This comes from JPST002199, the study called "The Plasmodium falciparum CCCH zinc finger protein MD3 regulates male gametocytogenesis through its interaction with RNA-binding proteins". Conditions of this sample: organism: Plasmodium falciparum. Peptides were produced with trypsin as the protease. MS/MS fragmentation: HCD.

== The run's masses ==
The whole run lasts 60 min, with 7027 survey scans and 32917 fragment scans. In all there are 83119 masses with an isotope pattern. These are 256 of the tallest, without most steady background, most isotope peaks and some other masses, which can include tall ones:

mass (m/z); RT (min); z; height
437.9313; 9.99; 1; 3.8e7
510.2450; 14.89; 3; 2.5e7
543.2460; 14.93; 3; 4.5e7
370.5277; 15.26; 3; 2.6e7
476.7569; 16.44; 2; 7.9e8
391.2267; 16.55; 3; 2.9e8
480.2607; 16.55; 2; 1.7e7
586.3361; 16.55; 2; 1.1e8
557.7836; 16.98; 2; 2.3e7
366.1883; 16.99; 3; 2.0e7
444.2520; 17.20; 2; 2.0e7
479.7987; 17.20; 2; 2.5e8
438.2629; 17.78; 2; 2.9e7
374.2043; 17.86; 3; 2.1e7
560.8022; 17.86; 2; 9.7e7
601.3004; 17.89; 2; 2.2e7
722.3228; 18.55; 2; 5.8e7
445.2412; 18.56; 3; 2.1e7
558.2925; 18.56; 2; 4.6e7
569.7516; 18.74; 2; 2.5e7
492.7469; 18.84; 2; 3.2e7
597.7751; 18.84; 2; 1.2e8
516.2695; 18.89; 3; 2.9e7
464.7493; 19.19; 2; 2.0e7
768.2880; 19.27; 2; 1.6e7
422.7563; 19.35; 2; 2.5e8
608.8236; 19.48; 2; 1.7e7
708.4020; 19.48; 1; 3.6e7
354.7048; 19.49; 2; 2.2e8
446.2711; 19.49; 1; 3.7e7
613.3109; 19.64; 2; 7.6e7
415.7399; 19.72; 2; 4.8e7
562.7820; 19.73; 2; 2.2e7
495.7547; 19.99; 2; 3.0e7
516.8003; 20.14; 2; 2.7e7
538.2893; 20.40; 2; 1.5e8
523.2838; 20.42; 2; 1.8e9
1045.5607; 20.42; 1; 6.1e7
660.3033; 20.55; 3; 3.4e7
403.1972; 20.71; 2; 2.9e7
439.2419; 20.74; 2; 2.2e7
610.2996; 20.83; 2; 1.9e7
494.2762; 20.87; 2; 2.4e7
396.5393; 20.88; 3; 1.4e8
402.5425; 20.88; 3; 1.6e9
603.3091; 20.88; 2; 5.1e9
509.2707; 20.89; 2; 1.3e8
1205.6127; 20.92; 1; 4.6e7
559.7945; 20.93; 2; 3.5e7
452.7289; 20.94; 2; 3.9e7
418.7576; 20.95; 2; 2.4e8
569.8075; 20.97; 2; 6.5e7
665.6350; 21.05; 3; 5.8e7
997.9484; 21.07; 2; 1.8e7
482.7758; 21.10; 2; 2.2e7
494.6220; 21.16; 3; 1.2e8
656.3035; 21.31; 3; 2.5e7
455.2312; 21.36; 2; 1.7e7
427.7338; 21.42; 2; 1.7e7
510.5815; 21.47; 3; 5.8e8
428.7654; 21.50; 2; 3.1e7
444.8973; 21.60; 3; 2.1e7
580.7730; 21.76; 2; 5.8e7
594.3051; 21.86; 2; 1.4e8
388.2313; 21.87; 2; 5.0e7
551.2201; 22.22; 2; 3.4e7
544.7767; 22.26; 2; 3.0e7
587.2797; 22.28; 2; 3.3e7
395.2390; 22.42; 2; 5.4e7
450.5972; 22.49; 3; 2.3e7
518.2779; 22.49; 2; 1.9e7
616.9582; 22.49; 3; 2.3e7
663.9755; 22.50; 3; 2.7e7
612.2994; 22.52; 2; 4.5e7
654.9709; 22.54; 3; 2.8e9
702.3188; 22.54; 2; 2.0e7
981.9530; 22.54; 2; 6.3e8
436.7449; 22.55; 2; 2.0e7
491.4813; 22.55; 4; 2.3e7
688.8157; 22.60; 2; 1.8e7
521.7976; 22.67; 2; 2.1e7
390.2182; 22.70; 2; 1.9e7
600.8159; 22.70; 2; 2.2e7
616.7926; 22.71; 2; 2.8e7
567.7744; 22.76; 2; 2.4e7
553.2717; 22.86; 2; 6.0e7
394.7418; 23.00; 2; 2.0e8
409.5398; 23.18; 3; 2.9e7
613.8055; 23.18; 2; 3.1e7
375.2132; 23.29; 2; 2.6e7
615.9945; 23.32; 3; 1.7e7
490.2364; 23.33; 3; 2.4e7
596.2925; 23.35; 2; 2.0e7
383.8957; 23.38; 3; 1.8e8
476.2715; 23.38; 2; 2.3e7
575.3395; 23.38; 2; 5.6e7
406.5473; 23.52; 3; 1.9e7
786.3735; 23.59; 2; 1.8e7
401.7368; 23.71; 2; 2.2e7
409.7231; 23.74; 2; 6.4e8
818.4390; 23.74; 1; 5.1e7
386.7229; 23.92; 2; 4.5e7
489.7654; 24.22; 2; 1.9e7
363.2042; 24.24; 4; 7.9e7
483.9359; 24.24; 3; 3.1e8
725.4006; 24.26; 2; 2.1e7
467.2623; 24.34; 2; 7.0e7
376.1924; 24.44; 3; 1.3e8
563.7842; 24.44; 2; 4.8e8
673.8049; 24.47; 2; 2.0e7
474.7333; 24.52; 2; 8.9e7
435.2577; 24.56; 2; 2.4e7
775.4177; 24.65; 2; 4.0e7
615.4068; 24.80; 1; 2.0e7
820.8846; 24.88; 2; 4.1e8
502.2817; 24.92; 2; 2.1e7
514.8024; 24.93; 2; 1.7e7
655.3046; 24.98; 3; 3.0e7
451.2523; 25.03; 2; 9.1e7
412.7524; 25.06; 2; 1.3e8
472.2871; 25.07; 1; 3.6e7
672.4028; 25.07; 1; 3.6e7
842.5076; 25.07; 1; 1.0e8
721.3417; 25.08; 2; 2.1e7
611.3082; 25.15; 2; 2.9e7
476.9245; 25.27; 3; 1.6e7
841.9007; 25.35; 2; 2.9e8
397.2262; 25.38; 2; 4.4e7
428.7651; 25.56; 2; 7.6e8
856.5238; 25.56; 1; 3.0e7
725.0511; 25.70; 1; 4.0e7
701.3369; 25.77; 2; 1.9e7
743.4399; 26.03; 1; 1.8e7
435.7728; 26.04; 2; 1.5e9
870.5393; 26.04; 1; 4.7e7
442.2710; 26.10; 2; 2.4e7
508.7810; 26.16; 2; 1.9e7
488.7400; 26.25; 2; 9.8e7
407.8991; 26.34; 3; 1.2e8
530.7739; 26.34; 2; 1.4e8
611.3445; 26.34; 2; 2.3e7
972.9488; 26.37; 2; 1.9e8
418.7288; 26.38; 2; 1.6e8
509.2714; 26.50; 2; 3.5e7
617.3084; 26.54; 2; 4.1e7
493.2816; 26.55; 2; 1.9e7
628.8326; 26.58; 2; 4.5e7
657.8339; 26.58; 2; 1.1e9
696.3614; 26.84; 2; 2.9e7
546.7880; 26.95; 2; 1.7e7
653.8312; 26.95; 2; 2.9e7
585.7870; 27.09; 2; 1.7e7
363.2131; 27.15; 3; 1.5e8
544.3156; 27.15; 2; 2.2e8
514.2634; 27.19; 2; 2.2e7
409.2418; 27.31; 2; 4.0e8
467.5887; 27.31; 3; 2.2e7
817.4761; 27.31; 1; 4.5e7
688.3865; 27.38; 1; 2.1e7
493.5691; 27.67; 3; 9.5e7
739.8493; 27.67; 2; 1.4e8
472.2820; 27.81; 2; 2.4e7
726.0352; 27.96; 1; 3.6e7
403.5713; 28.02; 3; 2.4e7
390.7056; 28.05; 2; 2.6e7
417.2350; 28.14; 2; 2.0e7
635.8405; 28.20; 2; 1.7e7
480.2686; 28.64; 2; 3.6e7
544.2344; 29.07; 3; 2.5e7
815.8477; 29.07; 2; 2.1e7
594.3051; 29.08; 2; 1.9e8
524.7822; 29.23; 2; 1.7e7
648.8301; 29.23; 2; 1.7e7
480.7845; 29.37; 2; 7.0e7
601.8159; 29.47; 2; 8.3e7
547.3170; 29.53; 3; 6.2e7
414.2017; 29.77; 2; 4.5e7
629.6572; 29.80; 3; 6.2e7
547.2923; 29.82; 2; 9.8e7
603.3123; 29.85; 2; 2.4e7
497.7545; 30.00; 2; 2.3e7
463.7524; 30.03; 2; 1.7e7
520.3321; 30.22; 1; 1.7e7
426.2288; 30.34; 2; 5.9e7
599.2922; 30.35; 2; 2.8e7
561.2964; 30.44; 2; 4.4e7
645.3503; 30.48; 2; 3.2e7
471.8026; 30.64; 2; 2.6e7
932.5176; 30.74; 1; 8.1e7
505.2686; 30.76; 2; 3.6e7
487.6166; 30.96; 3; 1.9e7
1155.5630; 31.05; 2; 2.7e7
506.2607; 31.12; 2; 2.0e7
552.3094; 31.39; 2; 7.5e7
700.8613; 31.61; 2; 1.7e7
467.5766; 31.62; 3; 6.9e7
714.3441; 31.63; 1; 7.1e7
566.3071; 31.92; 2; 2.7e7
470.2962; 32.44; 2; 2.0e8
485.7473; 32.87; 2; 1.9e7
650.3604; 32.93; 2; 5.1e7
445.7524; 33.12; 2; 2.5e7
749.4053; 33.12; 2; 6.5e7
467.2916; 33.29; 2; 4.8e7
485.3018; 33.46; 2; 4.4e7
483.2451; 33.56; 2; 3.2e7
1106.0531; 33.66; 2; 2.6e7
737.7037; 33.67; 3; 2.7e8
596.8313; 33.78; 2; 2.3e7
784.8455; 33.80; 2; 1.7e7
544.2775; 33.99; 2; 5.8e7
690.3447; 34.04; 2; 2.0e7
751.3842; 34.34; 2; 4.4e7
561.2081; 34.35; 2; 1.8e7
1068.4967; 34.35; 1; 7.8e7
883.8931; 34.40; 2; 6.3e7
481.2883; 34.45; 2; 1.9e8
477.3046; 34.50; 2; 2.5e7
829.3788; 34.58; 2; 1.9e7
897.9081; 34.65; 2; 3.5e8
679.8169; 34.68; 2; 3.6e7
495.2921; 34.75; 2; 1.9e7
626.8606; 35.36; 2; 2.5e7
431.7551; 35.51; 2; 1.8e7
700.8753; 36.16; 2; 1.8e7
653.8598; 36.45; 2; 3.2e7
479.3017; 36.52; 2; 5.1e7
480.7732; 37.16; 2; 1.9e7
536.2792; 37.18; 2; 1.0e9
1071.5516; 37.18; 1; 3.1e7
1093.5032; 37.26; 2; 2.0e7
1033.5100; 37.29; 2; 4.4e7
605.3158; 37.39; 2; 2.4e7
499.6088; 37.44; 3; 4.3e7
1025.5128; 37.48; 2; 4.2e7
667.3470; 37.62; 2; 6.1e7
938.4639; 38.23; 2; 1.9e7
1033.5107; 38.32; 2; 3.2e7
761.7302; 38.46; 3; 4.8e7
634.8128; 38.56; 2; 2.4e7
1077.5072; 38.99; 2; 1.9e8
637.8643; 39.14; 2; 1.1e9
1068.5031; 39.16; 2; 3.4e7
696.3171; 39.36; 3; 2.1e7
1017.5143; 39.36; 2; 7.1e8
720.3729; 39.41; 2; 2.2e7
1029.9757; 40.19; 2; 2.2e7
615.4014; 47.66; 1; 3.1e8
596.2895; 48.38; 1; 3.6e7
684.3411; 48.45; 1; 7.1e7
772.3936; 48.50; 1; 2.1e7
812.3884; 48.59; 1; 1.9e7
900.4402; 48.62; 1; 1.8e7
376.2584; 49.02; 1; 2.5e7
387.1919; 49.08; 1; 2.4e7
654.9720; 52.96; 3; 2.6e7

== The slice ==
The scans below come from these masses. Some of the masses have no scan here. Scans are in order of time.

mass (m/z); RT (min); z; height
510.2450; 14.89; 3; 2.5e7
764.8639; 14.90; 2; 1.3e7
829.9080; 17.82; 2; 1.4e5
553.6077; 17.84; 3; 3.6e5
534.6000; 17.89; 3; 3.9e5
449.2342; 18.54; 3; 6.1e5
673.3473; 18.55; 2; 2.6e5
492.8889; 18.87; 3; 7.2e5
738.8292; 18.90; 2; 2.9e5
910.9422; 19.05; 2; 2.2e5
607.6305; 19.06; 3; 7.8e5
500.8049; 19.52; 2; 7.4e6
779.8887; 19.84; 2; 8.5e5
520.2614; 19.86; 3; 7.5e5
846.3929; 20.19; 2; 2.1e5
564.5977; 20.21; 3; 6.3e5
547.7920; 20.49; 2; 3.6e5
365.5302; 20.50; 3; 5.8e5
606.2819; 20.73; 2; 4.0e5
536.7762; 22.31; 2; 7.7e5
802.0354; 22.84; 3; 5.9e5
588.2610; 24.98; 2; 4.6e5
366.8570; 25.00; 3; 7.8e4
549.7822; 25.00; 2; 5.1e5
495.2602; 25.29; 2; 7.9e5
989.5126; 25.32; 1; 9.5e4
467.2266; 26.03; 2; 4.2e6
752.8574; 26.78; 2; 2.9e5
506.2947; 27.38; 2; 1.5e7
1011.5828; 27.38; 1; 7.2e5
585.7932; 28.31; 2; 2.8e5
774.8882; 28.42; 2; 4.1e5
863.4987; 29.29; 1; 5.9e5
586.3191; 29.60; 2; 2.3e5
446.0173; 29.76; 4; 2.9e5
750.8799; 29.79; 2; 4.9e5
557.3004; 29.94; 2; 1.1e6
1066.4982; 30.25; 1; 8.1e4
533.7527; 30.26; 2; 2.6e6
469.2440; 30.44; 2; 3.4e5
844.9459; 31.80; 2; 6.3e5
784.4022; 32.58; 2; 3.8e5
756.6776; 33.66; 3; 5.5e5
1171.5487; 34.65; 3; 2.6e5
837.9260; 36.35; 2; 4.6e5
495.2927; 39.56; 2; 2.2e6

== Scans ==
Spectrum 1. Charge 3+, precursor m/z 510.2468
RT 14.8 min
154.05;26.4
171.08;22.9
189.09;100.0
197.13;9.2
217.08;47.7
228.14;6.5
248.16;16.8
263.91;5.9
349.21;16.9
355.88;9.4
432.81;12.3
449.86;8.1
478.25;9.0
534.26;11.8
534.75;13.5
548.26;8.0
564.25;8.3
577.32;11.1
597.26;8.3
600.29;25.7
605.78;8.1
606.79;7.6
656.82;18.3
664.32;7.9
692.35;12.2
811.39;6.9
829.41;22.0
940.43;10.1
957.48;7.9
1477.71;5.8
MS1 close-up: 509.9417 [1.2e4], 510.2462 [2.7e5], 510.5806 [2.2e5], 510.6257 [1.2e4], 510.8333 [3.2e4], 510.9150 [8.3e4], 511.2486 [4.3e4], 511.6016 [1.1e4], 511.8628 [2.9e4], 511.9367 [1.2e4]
Marked peaks: 189.09 a2, 217.08 b2, 228.14 LN internal, 248.16 y2, 349.21 y3, 478.25 y4, 534.26 y9-H2O 2+, 534.75 y9-NH3 2+, 577.32 y5, 600.29 y10 2+, 656.82 y11 2+, 692.35 y6, 811.39 y7-H2O, 829.41 y7, 940.43 y8-NH3, 957.48 y8
Assignment: SELNQQHDVETTK
Confidence: 99%

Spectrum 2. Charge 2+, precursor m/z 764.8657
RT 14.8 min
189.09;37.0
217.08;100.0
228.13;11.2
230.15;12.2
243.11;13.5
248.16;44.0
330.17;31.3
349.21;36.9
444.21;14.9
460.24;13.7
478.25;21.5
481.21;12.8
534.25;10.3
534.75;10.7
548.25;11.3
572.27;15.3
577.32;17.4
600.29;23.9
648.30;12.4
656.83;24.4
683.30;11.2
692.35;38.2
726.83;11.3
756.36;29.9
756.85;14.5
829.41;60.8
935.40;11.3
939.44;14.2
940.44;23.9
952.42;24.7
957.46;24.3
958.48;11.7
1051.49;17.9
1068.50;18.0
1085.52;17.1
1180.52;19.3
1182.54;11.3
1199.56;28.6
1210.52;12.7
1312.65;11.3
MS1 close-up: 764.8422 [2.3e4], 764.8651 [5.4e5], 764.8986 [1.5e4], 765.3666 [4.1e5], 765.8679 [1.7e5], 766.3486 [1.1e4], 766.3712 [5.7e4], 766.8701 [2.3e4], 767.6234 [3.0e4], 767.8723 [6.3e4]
Same neutral mass as scan 1, at another charge and at about the same time. Recurring here: that scan's y3, y4, y5, y6, y7, y8, y10 2+ and y11 2+.
Marked peaks: 189.09 a2, 217.08 b2, 228.13 LN internal, 230.15 y2-H2O, 243.11 NQ internal, 248.16 y2, 330.17 b3, 349.21 y3, 444.21 b4, 460.24 y4-H2O, 478.25 y4, 481.21 HDVE internal, 534.25 y9-H2O 2+, 534.75 y9-NH3 2+, 572.27 b5, 577.32 y5, 600.29 y10 2+, 656.83 y11 2+, 683.30 b6-NH3, 692.35 y6, 756.36 parent-NH3 2+, 829.41 y7, 940.44 y8-NH3, 952.42 b8, 957.46 y8, 1051.49 b9, 1068.50 y9-NH3, 1085.52 y9, 1180.52 b10, 1182.54 y10-NH3, 1199.56 y10, 1312.65 y11
Assignment: SELNQQHDVETTK
Confidence: 99%

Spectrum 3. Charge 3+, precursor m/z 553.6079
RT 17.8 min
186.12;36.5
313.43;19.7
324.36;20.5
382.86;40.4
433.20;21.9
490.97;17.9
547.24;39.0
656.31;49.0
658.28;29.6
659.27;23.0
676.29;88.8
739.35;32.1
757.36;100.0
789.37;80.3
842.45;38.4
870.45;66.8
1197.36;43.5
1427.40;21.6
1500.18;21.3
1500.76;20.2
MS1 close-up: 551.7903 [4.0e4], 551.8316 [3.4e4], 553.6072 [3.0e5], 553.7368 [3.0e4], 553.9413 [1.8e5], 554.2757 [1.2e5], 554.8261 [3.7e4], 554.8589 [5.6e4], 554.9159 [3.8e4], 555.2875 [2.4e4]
Marked peaks: 186.12 a2, 433.20 y4, 547.24 y5, 656.31 b6, 658.28 y6-H2O, 659.27 y6-NH3, 676.29 y6, 739.35 b7-H2O, 757.36 b7, 789.37 y7, 842.45 a8, 870.45 b8
Assignment: NVNRGDTIIENGNDK
Confidence: 90%

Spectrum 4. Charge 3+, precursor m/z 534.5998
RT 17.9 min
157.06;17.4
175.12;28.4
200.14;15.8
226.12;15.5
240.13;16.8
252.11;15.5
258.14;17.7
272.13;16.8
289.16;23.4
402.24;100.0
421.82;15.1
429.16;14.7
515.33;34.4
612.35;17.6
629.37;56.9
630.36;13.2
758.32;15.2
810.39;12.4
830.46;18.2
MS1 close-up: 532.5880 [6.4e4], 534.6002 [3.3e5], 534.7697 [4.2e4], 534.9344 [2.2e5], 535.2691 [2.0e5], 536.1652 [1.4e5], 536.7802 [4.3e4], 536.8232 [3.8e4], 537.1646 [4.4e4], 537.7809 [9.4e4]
Marked peaks: 175.12 y1, 272.13 y2-NH3, 289.16 y2, 402.24 y3, 515.33 y4, 612.35 y5-NH3, 629.37 y5
Assignment: SNKPSDESQNIINR
Confidence: 90%

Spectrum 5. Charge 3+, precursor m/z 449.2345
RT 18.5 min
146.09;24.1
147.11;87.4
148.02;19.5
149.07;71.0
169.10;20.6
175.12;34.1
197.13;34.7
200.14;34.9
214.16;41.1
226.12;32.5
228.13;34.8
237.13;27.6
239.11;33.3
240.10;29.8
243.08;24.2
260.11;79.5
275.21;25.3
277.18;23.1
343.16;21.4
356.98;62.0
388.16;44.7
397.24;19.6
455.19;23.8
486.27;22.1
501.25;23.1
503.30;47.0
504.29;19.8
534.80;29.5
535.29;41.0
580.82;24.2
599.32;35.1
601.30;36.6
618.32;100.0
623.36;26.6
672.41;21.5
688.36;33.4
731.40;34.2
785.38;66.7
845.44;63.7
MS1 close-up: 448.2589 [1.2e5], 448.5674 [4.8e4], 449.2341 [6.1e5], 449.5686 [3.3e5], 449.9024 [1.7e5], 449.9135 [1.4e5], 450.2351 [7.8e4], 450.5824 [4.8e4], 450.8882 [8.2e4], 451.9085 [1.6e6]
Marked peaks: 147.11 y1, 200.14 IN-CO internal, 228.13 IN internal, 243.08 b2-NH3, 260.11 b2, 275.21 y2, 343.16 NID internal, 388.16 b3, 486.27 y4-NH3, 501.25 b4, 503.30 y4, 534.80 y9-H2O 2+, 535.29 y9-NH3 2+, 599.32 y10-NH3 2+, 601.30 y5-NH3, 618.32 y5, 731.40 y6, 845.44 y7
Assignment: MQQINIDNNKK
Confidence: 99%

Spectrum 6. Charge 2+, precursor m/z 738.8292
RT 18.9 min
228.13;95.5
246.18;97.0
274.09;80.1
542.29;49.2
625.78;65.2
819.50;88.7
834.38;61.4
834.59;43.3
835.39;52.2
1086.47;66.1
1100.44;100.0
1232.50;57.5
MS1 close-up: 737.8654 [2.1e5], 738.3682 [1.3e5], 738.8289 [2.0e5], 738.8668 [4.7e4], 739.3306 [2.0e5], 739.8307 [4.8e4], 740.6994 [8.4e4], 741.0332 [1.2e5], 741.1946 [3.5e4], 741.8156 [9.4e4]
Marked peaks: 228.13 b3, 246.18 y2, 834.38 y7, 1086.47 y9, 1100.44 b10, 1232.50 y10-NH3
Assignment: GGIYDHNNDNMVK
Confidence: 90%

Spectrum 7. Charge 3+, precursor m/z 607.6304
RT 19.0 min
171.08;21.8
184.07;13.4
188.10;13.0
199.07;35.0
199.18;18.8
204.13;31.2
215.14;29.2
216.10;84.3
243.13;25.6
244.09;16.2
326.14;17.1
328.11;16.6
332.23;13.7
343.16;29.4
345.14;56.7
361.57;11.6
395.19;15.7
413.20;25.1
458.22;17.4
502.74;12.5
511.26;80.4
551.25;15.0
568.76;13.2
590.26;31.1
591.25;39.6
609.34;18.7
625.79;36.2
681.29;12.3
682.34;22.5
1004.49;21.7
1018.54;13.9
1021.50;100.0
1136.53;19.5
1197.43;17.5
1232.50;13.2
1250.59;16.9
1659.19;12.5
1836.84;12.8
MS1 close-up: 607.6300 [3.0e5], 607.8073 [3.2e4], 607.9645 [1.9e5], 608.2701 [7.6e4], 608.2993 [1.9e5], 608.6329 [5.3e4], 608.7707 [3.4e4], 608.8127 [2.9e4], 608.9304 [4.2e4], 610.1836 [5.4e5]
Marked peaks: 188.10 a2, 199.07 b2-NH3, 204.13 y2, 215.14 EI-CO internal, 216.10 b2, 243.13 EI internal, 328.11 b3-NH3, 332.23 y3, 343.16 IND internal, 345.14 b3, 458.22 b4, 502.74 y9-NH3 2+, 511.26 y9 2+, 568.76 y10 2+, 609.34 y5, 625.79 y11 2+, 682.34 y12 2+, 1004.49 y9-NH3, 1021.50 y9, 1136.53 y10, 1250.59 y11
Assignment: TNEIINDPNNSYNKGK
Confidence: 99%

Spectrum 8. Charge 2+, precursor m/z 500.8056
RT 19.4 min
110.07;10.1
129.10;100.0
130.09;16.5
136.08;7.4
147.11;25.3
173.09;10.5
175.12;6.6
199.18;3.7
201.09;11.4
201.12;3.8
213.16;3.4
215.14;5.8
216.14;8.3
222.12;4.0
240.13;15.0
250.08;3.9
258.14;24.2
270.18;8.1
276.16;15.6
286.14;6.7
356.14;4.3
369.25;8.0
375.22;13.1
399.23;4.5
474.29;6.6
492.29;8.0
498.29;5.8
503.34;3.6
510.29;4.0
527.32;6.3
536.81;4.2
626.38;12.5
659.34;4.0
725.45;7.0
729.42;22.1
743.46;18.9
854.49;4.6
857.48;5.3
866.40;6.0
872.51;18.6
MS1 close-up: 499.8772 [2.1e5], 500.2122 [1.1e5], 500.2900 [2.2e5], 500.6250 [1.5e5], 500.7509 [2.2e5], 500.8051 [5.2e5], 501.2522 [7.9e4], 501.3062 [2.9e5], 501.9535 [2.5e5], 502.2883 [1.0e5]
Marked peaks: 129.10 y1-H2O, 130.09 y1-NH3, 147.11 y1, 213.16 VI internal, 240.13 b2-H2O, 258.14 b2, 270.18 GVI internal, 276.16 y2, 286.14 EGV internal, 369.25 GVIV internal, 375.22 y3, 474.29 y4, 492.29 parent-NH3 2+, 510.29 b5-NH3, 527.32 b5, 626.38 b6, 725.45 b7, 743.46 y7, 854.49 b8, 872.51 y8
Assignment: KEGVIVVEK
Confidence: 99%

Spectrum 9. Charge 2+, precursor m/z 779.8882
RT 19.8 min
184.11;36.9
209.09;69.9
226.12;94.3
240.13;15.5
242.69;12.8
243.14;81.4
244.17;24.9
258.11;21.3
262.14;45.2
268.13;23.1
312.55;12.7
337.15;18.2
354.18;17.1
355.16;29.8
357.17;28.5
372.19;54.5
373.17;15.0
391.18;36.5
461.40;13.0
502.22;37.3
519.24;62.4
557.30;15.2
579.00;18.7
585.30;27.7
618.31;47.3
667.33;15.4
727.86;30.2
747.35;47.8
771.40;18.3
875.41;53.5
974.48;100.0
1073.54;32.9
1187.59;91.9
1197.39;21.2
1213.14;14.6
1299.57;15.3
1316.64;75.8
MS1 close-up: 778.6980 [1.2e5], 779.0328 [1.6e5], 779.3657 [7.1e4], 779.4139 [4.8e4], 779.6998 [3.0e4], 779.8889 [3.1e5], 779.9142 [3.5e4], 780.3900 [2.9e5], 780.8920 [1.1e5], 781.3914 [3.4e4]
Marked peaks: 226.12 b2-NH3, 243.14 b2, 258.11 QE internal, 262.14 y2, 354.18 b3-H2O, 355.16 b3-NH3, 357.17 VQE internal, 372.19 b3, 373.17 y3-H2O, 391.18 y3, 502.22 y4-NH3, 519.24 y4, 557.30 a5, 585.30 b5, 618.31 y5, 667.33 b6-NH3, 747.35 y6, 875.41 y7, 974.48 y8, 1073.54 y9, 1187.59 y10, 1316.64 y11
Assignment: NKENVVQEVQEDK
Confidence: 99%

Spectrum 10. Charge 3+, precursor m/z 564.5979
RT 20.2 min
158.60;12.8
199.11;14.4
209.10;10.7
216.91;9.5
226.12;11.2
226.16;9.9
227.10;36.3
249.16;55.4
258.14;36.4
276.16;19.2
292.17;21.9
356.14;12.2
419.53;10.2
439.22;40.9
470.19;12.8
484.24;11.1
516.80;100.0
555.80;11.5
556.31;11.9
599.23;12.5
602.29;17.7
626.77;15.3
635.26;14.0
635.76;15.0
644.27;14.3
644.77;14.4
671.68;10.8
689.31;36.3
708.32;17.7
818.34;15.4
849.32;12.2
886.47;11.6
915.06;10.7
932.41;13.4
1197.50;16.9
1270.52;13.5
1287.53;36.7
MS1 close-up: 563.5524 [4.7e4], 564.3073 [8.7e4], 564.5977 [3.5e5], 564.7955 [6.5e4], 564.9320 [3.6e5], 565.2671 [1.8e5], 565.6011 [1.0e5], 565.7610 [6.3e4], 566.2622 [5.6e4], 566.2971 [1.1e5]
Marked peaks: 199.11 PE-CO internal, 226.16 KP internal, 227.10 PE internal, 249.16 a2, 258.14 y2-H2O, 276.16 y2, 292.17 YK internal, 356.14 PEE internal, 439.22 y3, 470.19 PEEN internal, 484.24 KPEE internal, 599.23 PEENE internal, 602.29 y4, 635.26 y10-H2O 2+, 635.76 y10-NH3 2+, 644.27 y10 2+, 644.77 y10 2+ 13C, 689.31 y5, 708.32 y11 2+, 818.34 y6, 932.41 y7, 1270.52 y10-NH3, 1287.53 y10
Assignment: LYKPEENESYYEK
Confidence: 99%

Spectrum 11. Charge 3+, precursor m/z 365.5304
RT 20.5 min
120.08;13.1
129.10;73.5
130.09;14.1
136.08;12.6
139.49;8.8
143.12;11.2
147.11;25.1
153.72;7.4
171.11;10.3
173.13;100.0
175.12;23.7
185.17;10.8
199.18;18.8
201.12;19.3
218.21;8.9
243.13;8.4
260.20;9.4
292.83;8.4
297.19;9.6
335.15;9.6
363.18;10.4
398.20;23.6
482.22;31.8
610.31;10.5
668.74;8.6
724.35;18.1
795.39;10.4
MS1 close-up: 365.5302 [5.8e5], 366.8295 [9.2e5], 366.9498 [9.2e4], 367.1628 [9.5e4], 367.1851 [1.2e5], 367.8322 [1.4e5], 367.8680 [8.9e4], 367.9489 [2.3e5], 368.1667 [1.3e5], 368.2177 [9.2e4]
Marked peaks: 120.08 immonium F, 143.12 VA-CO internal, 171.11 VA internal, 173.13 a2, 175.12 y1, 201.12 b2, 335.15 y2, 398.20 y6 2+, 482.22 y3, 610.31 y4, 724.35 y5, 795.39 y6
Assignment: SLVANKFC[Carbamidomethyl]R
Confidence: 99%

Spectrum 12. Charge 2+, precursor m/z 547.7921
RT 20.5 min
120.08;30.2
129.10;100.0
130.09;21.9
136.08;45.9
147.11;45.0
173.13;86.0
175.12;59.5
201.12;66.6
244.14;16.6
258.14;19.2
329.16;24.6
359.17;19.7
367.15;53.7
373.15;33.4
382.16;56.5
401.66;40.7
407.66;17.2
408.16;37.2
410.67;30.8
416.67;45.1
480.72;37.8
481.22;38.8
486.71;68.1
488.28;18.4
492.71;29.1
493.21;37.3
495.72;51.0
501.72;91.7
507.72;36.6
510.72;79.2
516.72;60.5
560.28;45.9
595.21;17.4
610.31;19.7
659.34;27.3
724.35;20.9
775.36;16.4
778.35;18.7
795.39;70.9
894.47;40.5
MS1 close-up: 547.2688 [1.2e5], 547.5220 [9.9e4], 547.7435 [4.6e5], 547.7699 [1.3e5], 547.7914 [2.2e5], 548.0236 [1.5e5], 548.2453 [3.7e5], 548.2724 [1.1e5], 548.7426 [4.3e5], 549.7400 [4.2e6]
The same neutral mass as scan 11, at another charge and at about the same time. Shared peaks include scan 11's b2, y1, y4, y5 and y6.
Marked peaks: 120.08 immonium F, 173.13 a2, 175.12 y1, 201.12 b2, 610.31 y4, 724.35 y5, 778.35 y6-NH3, 795.39 y6, 894.47 y7
Assignment: SLVANKFC[Carbamidomethyl]R
Confidence: 99%

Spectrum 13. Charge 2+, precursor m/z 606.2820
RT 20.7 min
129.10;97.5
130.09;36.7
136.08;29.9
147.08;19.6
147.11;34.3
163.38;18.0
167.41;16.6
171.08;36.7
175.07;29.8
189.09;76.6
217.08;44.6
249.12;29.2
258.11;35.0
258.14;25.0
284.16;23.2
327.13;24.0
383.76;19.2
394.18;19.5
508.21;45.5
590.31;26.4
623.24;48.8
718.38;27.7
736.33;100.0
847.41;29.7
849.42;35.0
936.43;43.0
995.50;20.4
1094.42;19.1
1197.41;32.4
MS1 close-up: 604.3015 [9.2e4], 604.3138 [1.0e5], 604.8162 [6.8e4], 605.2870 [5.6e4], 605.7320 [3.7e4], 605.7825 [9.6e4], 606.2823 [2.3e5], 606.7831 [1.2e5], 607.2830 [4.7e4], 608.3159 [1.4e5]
Marked peaks: 129.10 y1-H2O, 130.09 y1-NH3, 147.08 a2, 147.11 y1, 171.08 ST-H2O internal, 175.07 b2, 189.09 ST internal, 258.11 b3-H2O, 394.18 y3, 508.21 y4, 623.24 y5, 736.33 y6, 849.42 y7, 936.43 y8
Assignment: SSTSLLDNC[Carbamidomethyl]SK
Confidence: 99%

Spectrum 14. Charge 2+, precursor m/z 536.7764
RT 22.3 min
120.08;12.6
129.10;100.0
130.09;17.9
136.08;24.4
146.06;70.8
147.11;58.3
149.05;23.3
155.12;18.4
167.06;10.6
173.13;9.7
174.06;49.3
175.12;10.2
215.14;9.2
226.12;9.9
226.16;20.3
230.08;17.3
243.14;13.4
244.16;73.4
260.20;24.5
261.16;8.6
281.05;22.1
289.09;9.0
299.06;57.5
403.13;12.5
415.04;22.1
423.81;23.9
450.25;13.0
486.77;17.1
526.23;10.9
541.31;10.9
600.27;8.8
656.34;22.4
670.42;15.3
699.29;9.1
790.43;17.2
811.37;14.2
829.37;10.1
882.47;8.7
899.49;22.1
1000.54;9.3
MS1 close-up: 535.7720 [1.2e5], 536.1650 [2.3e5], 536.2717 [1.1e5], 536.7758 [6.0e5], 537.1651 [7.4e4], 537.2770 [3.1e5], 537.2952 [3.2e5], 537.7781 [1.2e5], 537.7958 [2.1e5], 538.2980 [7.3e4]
Marked peaks: 129.10 y1-H2O, 130.09 y1-NH3, 146.06 a1, 147.11 y1, 174.06 b1, 226.16 y2-H2O, 230.08 DN internal, 243.14 NK internal, 244.16 y2, 289.09 b2, 403.13 b3, 450.25 y8 2+, 670.42 y6, 811.37 b7-H2O, 882.47 y8-NH3, 899.49 y8
Assignment: [Acetyl]-MDNANKLPK
Confidence: 99%

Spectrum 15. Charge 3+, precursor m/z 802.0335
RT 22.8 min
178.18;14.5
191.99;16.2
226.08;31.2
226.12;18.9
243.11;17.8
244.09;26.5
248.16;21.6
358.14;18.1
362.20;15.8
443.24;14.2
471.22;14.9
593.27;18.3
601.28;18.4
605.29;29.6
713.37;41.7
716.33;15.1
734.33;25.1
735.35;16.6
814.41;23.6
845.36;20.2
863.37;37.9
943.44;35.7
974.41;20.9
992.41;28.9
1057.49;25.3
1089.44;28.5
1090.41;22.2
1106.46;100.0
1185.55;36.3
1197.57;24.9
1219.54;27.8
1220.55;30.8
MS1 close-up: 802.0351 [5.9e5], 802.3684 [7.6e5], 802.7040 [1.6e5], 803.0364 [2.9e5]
Marked peaks: 226.08 EN-H2O internal, 226.12 b2-NH3, 243.11 NQ internal, 244.09 EN internal, 248.16 y2, 358.14 PEM internal, 362.20 y3, 471.22 PEML internal, 601.28 y10-H2O 2+, 605.29 y5, 713.37 b6, 716.33 y6-H2O, 734.33 y6, 814.41 b7, 845.36 y7-H2O, 863.37 y7, 943.44 b8, 974.41 y8-H2O, 992.41 y8, 1057.49 b9, 1089.44 y9-NH3, 1106.46 y9, 1185.55 b10, 1219.54 y10, 1220.55 y10 13C
Assignment: KNPEMLTENQINEEENENTK
Confidence: 99%

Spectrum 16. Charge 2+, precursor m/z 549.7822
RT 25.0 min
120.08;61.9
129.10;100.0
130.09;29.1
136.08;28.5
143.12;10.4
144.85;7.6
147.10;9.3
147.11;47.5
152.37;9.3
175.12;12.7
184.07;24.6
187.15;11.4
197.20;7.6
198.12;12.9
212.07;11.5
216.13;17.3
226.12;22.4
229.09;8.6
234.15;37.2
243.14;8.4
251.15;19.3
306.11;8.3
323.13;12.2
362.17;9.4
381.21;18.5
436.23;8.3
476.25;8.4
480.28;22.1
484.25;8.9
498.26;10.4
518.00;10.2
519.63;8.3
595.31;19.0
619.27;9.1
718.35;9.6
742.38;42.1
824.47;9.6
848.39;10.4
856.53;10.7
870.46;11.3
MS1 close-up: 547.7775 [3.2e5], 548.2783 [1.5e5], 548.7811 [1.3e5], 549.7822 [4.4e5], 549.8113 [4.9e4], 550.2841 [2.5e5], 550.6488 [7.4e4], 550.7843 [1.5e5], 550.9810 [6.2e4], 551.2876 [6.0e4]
Marked peaks: 120.08 immonium F, 129.10 y1-H2O, 130.09 y1-NH3, 147.11 y1, 212.07 b2-NH3, 216.13 y2-H2O, 229.09 b2, 234.15 y2, 243.14 NK internal, 362.17 FDV internal, 381.21 y3, 480.28 y4, 484.25 y8-NH3 2+, 595.31 y5, 718.35 b6, 742.38 y6, 848.39 b7-NH3, 870.46 y7
Assignment: NNKFDVFSK
Confidence: 99%

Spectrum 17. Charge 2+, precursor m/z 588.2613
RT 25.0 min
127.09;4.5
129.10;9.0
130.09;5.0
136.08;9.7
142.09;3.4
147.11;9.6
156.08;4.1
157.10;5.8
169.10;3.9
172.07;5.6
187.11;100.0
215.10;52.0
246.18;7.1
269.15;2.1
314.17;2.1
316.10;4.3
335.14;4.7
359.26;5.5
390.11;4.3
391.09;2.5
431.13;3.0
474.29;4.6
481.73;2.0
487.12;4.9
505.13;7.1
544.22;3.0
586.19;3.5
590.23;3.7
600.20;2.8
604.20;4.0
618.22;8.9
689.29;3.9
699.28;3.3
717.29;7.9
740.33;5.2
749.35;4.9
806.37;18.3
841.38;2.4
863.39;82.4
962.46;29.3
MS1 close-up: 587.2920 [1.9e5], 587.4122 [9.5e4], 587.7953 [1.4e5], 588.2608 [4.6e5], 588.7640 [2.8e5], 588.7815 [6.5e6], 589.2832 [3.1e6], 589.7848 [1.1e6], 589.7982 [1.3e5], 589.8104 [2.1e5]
Marked peaks: 136.08 immonium Y, 156.08 y1, 172.07 b2, 316.10 y2, 335.14 b3, 431.13 y3, 544.22 y4, 740.33 y6, 841.38 y7
Assignment: NGYTPVLDC[Carbamidomethyl]H
Confidence: 90%

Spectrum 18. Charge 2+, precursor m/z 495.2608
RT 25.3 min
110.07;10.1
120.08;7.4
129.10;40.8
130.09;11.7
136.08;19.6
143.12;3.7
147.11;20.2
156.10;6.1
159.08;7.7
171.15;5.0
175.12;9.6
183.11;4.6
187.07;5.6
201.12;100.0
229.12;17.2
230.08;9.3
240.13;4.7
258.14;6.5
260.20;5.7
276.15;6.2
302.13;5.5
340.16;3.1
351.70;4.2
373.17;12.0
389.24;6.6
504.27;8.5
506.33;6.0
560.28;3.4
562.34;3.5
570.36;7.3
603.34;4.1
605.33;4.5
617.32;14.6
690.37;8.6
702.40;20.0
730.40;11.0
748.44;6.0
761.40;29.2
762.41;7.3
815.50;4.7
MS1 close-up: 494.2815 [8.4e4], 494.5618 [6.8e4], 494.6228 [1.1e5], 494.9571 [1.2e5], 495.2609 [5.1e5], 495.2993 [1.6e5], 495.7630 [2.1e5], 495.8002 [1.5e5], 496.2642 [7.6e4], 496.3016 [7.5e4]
Marked peaks: 129.10 y1-H2O, 130.09 y1-NH3, 147.11 y1, 159.08 AS internal, 201.12 a2, 229.12 b2, 258.14 y2-H2O, 276.15 y2, 302.13 SVD internal, 373.17 ASVD internal, 389.24 y3, 504.27 y4, 603.34 y5, 690.37 y6, 761.40 y7
Assignment: DIASVDIEK
Confidence: 99%

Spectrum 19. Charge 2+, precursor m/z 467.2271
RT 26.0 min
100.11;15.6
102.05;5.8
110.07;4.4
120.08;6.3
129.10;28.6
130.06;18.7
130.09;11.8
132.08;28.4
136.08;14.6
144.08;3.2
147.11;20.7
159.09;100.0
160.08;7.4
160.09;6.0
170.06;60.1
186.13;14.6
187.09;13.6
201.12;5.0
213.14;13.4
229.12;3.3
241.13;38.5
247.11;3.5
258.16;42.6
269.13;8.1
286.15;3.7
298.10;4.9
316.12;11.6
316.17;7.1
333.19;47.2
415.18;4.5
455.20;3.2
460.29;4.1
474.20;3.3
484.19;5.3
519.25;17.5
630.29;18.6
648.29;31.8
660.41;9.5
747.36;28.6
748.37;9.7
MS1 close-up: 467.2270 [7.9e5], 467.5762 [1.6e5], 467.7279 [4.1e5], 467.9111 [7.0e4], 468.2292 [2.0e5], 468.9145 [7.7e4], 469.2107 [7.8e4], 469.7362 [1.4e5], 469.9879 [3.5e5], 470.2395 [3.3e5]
Marked peaks: 102.05 immonium E, 129.10 y1-H2O, 130.09 y1-NH3, 147.11 y1, 159.09 immonium W, 160.09 immonium W 13C, 201.12 VE-CO internal, 229.12 VE internal, 258.16 a2, 286.15 b2, 316.17 y2-NH3, 333.19 y2, 519.25 y4, 630.29 y5-H2O, 648.29 y5, 747.36 y6
Assignment: WVEGEWK
Confidence: 99%

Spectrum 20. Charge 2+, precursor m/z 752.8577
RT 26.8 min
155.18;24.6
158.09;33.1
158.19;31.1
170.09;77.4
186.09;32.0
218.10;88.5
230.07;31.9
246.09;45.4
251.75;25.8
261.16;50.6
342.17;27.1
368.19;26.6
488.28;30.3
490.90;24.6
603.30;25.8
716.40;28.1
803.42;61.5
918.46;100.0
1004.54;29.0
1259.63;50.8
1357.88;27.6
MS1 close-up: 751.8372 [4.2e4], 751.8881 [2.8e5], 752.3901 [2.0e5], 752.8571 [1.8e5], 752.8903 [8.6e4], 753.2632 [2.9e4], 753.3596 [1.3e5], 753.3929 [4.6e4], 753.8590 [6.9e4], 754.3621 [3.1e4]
Marked peaks: 218.10 a2, 246.09 b2, 261.16 y2, 488.28 y4, 603.30 y5, 716.40 y6, 803.42 y7, 918.46 y8, 1259.63 y11
Assignment: NMNNIDSIDNINK
Confidence: 99%

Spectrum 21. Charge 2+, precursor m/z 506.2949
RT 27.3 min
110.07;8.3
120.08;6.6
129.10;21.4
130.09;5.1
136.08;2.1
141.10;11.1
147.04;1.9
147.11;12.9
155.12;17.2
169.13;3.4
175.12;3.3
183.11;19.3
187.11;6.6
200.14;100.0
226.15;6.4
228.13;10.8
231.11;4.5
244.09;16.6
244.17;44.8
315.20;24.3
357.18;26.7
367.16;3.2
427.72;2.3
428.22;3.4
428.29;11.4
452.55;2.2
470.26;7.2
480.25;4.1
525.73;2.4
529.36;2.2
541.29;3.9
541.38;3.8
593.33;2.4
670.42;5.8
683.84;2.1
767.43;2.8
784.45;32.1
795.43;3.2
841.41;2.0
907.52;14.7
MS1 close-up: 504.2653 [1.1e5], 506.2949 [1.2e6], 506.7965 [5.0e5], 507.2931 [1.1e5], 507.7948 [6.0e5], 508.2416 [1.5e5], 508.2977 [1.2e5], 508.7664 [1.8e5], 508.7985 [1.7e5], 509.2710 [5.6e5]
Marked peaks: 129.10 y1-H2O, 130.09 y1-NH3, 147.11 y1, 200.14 a2, 226.15 y2-H2O, 228.13 b2, 244.09 NE internal, 244.17 y2, 315.20 y3, 357.18 INE internal, 428.29 y4, 470.26 INEI internal, 670.42 y6, 767.43 y7-NH3, 784.45 y7
Assignment: NINEIIAPK
Confidence: 99%

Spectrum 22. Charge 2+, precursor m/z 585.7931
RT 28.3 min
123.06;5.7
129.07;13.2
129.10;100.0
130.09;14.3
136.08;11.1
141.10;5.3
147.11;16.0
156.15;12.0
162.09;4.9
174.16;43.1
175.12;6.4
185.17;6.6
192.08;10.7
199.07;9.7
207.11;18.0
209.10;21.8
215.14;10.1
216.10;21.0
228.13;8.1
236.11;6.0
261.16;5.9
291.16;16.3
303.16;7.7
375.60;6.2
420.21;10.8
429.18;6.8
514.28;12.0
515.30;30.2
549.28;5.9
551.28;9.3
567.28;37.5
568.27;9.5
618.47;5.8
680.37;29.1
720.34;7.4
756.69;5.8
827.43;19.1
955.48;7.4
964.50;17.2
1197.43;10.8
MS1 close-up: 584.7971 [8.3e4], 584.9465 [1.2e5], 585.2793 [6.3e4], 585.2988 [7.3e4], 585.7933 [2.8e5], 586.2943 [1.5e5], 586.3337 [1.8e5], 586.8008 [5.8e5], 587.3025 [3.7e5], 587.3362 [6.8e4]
Marked peaks: 129.10 y1-H2O, 130.09 y1-NH3, 147.11 y1, 199.07 b2-NH3, 216.10 b2, 291.16 y3, 420.21 y4, 567.28 y5, 680.37 y6, 827.43 y7, 955.48 y8
Assignment: TNQFIFEGSK
Confidence: 99%

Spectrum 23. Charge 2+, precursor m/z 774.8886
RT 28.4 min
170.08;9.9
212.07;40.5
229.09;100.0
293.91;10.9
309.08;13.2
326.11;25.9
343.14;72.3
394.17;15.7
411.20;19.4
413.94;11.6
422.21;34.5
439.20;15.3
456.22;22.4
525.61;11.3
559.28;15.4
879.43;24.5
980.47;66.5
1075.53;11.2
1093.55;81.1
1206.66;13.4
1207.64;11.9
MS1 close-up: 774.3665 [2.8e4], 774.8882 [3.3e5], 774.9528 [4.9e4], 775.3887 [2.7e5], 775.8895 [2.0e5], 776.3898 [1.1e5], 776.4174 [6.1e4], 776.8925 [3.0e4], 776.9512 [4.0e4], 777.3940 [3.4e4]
Marked peaks: 212.07 b2-NH3, 229.09 b2, 326.11 b3-NH3, 343.14 b3, 422.21 y4, 439.20 b4-NH3, 456.22 b4, 879.43 y8, 980.47 y9, 1093.55 y10
Assignment: NNNIITTDQIGSMK
Confidence: 90%

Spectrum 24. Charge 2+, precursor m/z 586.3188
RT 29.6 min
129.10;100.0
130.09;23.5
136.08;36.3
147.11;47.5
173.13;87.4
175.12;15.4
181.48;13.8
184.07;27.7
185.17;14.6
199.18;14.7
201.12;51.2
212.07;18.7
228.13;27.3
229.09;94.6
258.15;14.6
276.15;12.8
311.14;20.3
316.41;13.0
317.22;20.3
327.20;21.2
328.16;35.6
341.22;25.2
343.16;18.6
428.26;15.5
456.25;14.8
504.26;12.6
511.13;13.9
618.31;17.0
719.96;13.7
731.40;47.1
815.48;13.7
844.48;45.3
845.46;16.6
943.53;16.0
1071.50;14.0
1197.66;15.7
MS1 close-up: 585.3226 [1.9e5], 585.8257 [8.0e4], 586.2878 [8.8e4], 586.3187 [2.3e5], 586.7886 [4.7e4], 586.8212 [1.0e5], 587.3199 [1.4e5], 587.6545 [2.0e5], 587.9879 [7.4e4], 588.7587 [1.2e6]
Marked peaks: 129.10 y1-H2O, 130.09 y1-NH3, 147.11 y1, 212.07 b2-NH3, 228.13 LN internal, 229.09 b2, 258.15 y2-H2O, 276.15 y2, 311.14 b3-NH3, 327.20 NVI internal, 328.16 b3, 341.22 ILN internal, 343.16 LND internal, 456.25 ILND internal, 504.26 y4, 618.31 y5, 731.40 y6, 844.48 y7, 943.53 y8
Assignment: NNVILNDIEK
Confidence: 99%

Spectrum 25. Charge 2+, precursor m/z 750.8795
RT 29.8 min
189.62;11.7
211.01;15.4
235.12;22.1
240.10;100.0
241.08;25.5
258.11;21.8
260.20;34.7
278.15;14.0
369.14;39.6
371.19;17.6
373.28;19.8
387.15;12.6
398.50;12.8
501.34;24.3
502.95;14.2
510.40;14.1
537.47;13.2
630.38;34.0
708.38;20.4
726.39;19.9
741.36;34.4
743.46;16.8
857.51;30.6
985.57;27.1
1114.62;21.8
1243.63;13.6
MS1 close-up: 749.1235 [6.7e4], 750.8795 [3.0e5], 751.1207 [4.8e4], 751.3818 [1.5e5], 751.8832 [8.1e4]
Marked peaks: 240.10 b2-H2O, 241.08 b2-NH3, 258.11 b2, 260.20 y2, 369.14 b3-H2O, 371.19 IEQ internal, 373.28 y3, 387.15 b3, 501.34 y4, 630.38 y5, 743.46 y6, 857.51 y7, 985.57 y8, 1114.62 y9, 1243.63 y10
Assignment: EQEEQNIEQIIK
Confidence: 99%

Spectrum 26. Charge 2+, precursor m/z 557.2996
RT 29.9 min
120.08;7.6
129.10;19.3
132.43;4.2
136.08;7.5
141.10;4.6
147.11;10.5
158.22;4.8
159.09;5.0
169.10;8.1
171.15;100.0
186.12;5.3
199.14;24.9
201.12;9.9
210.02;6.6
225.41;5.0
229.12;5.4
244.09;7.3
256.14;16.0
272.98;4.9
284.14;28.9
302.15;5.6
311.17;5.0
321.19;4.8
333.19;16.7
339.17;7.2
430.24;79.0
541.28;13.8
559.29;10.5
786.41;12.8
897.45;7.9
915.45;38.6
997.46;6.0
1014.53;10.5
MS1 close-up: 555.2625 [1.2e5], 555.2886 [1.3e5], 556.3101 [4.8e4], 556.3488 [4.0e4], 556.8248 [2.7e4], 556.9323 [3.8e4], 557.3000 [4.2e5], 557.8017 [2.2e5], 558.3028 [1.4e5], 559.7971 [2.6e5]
Marked peaks: 129.10 y1-H2O, 147.11 y1, 159.09 immonium W, 171.15 a2, 199.14 b2, 201.12 VE-CO internal, 229.12 VE internal, 244.09 EN internal, 256.14 PW-CO internal, 284.14 PW internal, 333.19 y2, 430.24 y3, 541.28 y4-H2O, 559.29 y4, 786.41 y6, 897.45 y7-H2O, 915.45 y7, 1014.53 y8
Assignment: VVENLEPWK
Confidence: 99%

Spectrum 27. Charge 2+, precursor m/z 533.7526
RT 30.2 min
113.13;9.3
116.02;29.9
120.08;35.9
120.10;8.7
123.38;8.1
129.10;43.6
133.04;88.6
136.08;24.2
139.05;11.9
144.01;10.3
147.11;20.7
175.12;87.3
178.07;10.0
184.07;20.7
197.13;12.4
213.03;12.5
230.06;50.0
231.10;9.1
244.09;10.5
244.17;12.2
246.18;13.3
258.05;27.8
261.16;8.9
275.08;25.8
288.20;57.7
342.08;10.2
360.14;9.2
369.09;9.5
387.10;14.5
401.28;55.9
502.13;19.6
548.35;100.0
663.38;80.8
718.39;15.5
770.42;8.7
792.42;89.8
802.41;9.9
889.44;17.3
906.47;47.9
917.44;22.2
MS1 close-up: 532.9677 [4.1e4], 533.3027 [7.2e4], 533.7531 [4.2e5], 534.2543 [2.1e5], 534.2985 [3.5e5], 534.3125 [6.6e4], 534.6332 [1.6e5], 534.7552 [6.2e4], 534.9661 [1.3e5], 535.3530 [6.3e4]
Marked peaks: 120.08 immonium F, 133.04 a1, 175.12 y1, 244.09 NE internal, 258.05 b2-NH3, 261.16 FL internal, 275.08 b2, 288.20 y2, 387.10 b3-NH3, 401.28 y3, 502.13 b4-NH3, 548.35 y4, 663.38 y5, 792.42 y6, 889.44 y7-NH3, 906.47 y7
Assignment: C[Carbamidomethyl]NEDFLLR
Confidence: 99%

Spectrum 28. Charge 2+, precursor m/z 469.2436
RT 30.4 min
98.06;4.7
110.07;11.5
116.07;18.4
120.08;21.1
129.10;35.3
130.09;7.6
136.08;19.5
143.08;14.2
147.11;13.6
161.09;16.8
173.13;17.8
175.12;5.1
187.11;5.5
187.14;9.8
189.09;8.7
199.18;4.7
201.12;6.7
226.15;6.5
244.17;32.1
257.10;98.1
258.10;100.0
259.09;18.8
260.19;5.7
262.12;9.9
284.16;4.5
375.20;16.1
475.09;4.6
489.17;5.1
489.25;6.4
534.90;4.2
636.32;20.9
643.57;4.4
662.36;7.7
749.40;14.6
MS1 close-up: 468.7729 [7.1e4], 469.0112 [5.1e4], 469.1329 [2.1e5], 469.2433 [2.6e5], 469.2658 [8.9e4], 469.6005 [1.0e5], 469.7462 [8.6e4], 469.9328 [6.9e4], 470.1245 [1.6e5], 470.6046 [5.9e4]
Marked peaks: 120.08 immonium F, 129.10 y1-H2O, 130.09 y1-NH3, 147.11 y1, 161.09 a2, 189.09 b2, 226.15 y2-H2O, 244.17 y2, 284.16 b3-H2O, 375.20 y3, 489.25 y4, 636.32 y5, 749.40 y6
Assignment: STIFNMPK
Confidence: 99%

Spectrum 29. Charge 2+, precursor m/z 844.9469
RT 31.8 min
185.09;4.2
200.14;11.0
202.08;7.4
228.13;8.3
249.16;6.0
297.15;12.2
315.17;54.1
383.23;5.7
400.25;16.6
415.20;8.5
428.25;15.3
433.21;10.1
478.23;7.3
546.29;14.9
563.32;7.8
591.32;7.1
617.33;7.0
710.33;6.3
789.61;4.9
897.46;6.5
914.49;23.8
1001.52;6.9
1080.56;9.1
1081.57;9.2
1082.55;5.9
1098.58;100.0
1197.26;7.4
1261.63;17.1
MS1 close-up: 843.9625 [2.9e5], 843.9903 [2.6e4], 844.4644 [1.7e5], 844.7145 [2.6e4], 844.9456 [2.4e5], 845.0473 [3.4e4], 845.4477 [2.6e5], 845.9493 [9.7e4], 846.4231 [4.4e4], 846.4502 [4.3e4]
Marked peaks: 185.09 PS internal, 200.14 NL-CO internal, 202.08 SN internal, 228.13 NL internal, 297.15 b3-H2O, 315.17 b3, 400.25 a4, 428.25 b4, 478.23 SNLY internal, 563.32 a5, 591.32 b5, 617.33 y5, 897.46 y8-NH3, 914.49 y8, 1001.52 y9, 1080.56 y10-H2O, 1081.57 y10-H2O 13C, 1098.58 y10, 1261.63 y11
Assignment: LSNLYPSPSINNIEK
Confidence: 90%

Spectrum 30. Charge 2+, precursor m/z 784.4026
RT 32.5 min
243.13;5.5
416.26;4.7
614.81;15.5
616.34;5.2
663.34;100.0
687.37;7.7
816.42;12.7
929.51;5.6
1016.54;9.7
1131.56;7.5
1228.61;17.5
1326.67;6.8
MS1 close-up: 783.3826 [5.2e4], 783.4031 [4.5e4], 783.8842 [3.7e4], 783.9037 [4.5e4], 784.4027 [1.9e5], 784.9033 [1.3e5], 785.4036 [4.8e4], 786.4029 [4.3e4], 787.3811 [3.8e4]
Marked peaks: 243.13 b2, 416.26 y4, 614.81 y12 2+, 616.34 y6, 663.34 y13 2+, 687.37 y7, 816.42 y8, 929.51 y9, 1016.54 y10, 1131.56 y11, 1228.61 y12
Assignment: LEPPDSLEAAEAGIR
Confidence: 99%

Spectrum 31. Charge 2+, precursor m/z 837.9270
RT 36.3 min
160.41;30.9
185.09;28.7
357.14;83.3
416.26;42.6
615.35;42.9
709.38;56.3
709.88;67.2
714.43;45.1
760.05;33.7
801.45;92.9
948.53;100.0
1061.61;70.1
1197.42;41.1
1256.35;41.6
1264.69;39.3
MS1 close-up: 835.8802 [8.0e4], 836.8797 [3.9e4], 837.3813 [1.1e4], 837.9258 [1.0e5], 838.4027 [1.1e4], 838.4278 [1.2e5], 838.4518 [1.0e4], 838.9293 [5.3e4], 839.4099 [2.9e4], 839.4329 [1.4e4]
Marked peaks: 357.14 DPGS internal, 416.26 y3, 615.35 y5, 709.38 y13 2+, 709.88 y13 2+ 13C, 714.43 y6, 801.45 y7, 948.53 y8, 1061.61 y9
Assignment: AADPGSDLFSVQALQR
Confidence: 90%

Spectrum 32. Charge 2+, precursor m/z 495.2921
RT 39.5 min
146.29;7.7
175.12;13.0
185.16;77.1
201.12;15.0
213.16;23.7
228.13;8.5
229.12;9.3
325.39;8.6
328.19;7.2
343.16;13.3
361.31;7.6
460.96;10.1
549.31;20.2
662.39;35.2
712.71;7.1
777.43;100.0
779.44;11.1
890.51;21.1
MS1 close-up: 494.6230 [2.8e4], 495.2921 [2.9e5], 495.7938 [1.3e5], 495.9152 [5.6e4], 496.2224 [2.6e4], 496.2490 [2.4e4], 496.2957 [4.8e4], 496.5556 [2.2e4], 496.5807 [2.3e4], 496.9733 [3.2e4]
Marked peaks: 175.12 y1, 185.16 a2, 201.12 LD-CO internal, 213.16 b2, 228.13 IN internal, 229.12 LD internal, 328.19 b3, 343.16 DIN internal, 549.31 y4, 662.39 y5, 777.43 y6, 890.51 y7
Assignment: VLDINLFR
Confidence: 50%
Runners-up: VIDINLFR, probability 50%

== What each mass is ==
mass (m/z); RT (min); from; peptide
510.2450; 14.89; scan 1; SELNQQHDVETTK
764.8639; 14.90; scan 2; SELNQQHDVETTK
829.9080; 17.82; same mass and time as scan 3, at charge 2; NVNRGDTIIENGNDK
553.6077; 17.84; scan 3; NVNRGDTIIENGNDK
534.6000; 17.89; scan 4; SNKPSDESQNIINR
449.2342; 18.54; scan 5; MQQINIDNNKK
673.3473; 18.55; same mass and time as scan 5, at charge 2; MQQINIDNNKK
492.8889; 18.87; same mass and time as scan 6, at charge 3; GGIYDHNNDNMVK
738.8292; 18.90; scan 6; GGIYDHNNDNMVK
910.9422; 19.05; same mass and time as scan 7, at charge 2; TNEIINDPNNSYNKGK
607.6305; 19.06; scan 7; TNEIINDPNNSYNKGK
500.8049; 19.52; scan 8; KEGVIVVEK
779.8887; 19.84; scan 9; NKENVVQEVQEDK
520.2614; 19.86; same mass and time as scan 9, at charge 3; NKENVVQEVQEDK
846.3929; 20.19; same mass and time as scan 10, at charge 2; LYKPEENESYYEK
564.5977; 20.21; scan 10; LYKPEENESYYEK
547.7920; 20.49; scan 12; SLVANKFC[Carbamidomethyl]R
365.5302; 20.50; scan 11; SLVANKFC[Carbamidomethyl]R
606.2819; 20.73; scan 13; SSTSLLDNC[Carbamidomethyl]SK
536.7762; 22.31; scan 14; [Acetyl]-MDNANKLPK
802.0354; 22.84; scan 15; KNPEMLTENQINEEENENTK
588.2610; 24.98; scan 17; NGYTPVLDC[Carbamidomethyl]H
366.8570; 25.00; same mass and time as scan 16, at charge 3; NNKFDVFSK
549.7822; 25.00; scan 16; NNKFDVFSK
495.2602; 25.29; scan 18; DIASVDIEK
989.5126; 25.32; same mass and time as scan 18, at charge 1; DIASVDIEK
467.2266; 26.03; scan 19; WVEGEWK
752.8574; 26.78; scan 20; NMNNIDSIDNINK
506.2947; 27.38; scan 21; NINEIIAPK
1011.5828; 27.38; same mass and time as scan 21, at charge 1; NINEIIAPK
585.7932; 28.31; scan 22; TNQFIFEGSK
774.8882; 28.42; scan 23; NNNIITTDQIGSMK
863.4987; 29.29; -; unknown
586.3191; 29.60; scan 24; NNVILNDIEK
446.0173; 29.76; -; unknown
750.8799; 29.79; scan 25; EQEEQNIEQIIK
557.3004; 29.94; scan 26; VVENLEPWK
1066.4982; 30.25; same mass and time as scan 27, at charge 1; C[Carbamidomethyl]NEDFLLR
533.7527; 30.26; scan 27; C[Carbamidomethyl]NEDFLLR
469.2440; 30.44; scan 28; STIFNMPK
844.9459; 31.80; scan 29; LSNLYPSPSINNIEK
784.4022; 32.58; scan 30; LEPPDSLEAAEAGIR
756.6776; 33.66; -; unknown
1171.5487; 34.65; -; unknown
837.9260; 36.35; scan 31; AADPGSDLFSVQALQR
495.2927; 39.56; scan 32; VLDINLFR (I or L uncertain)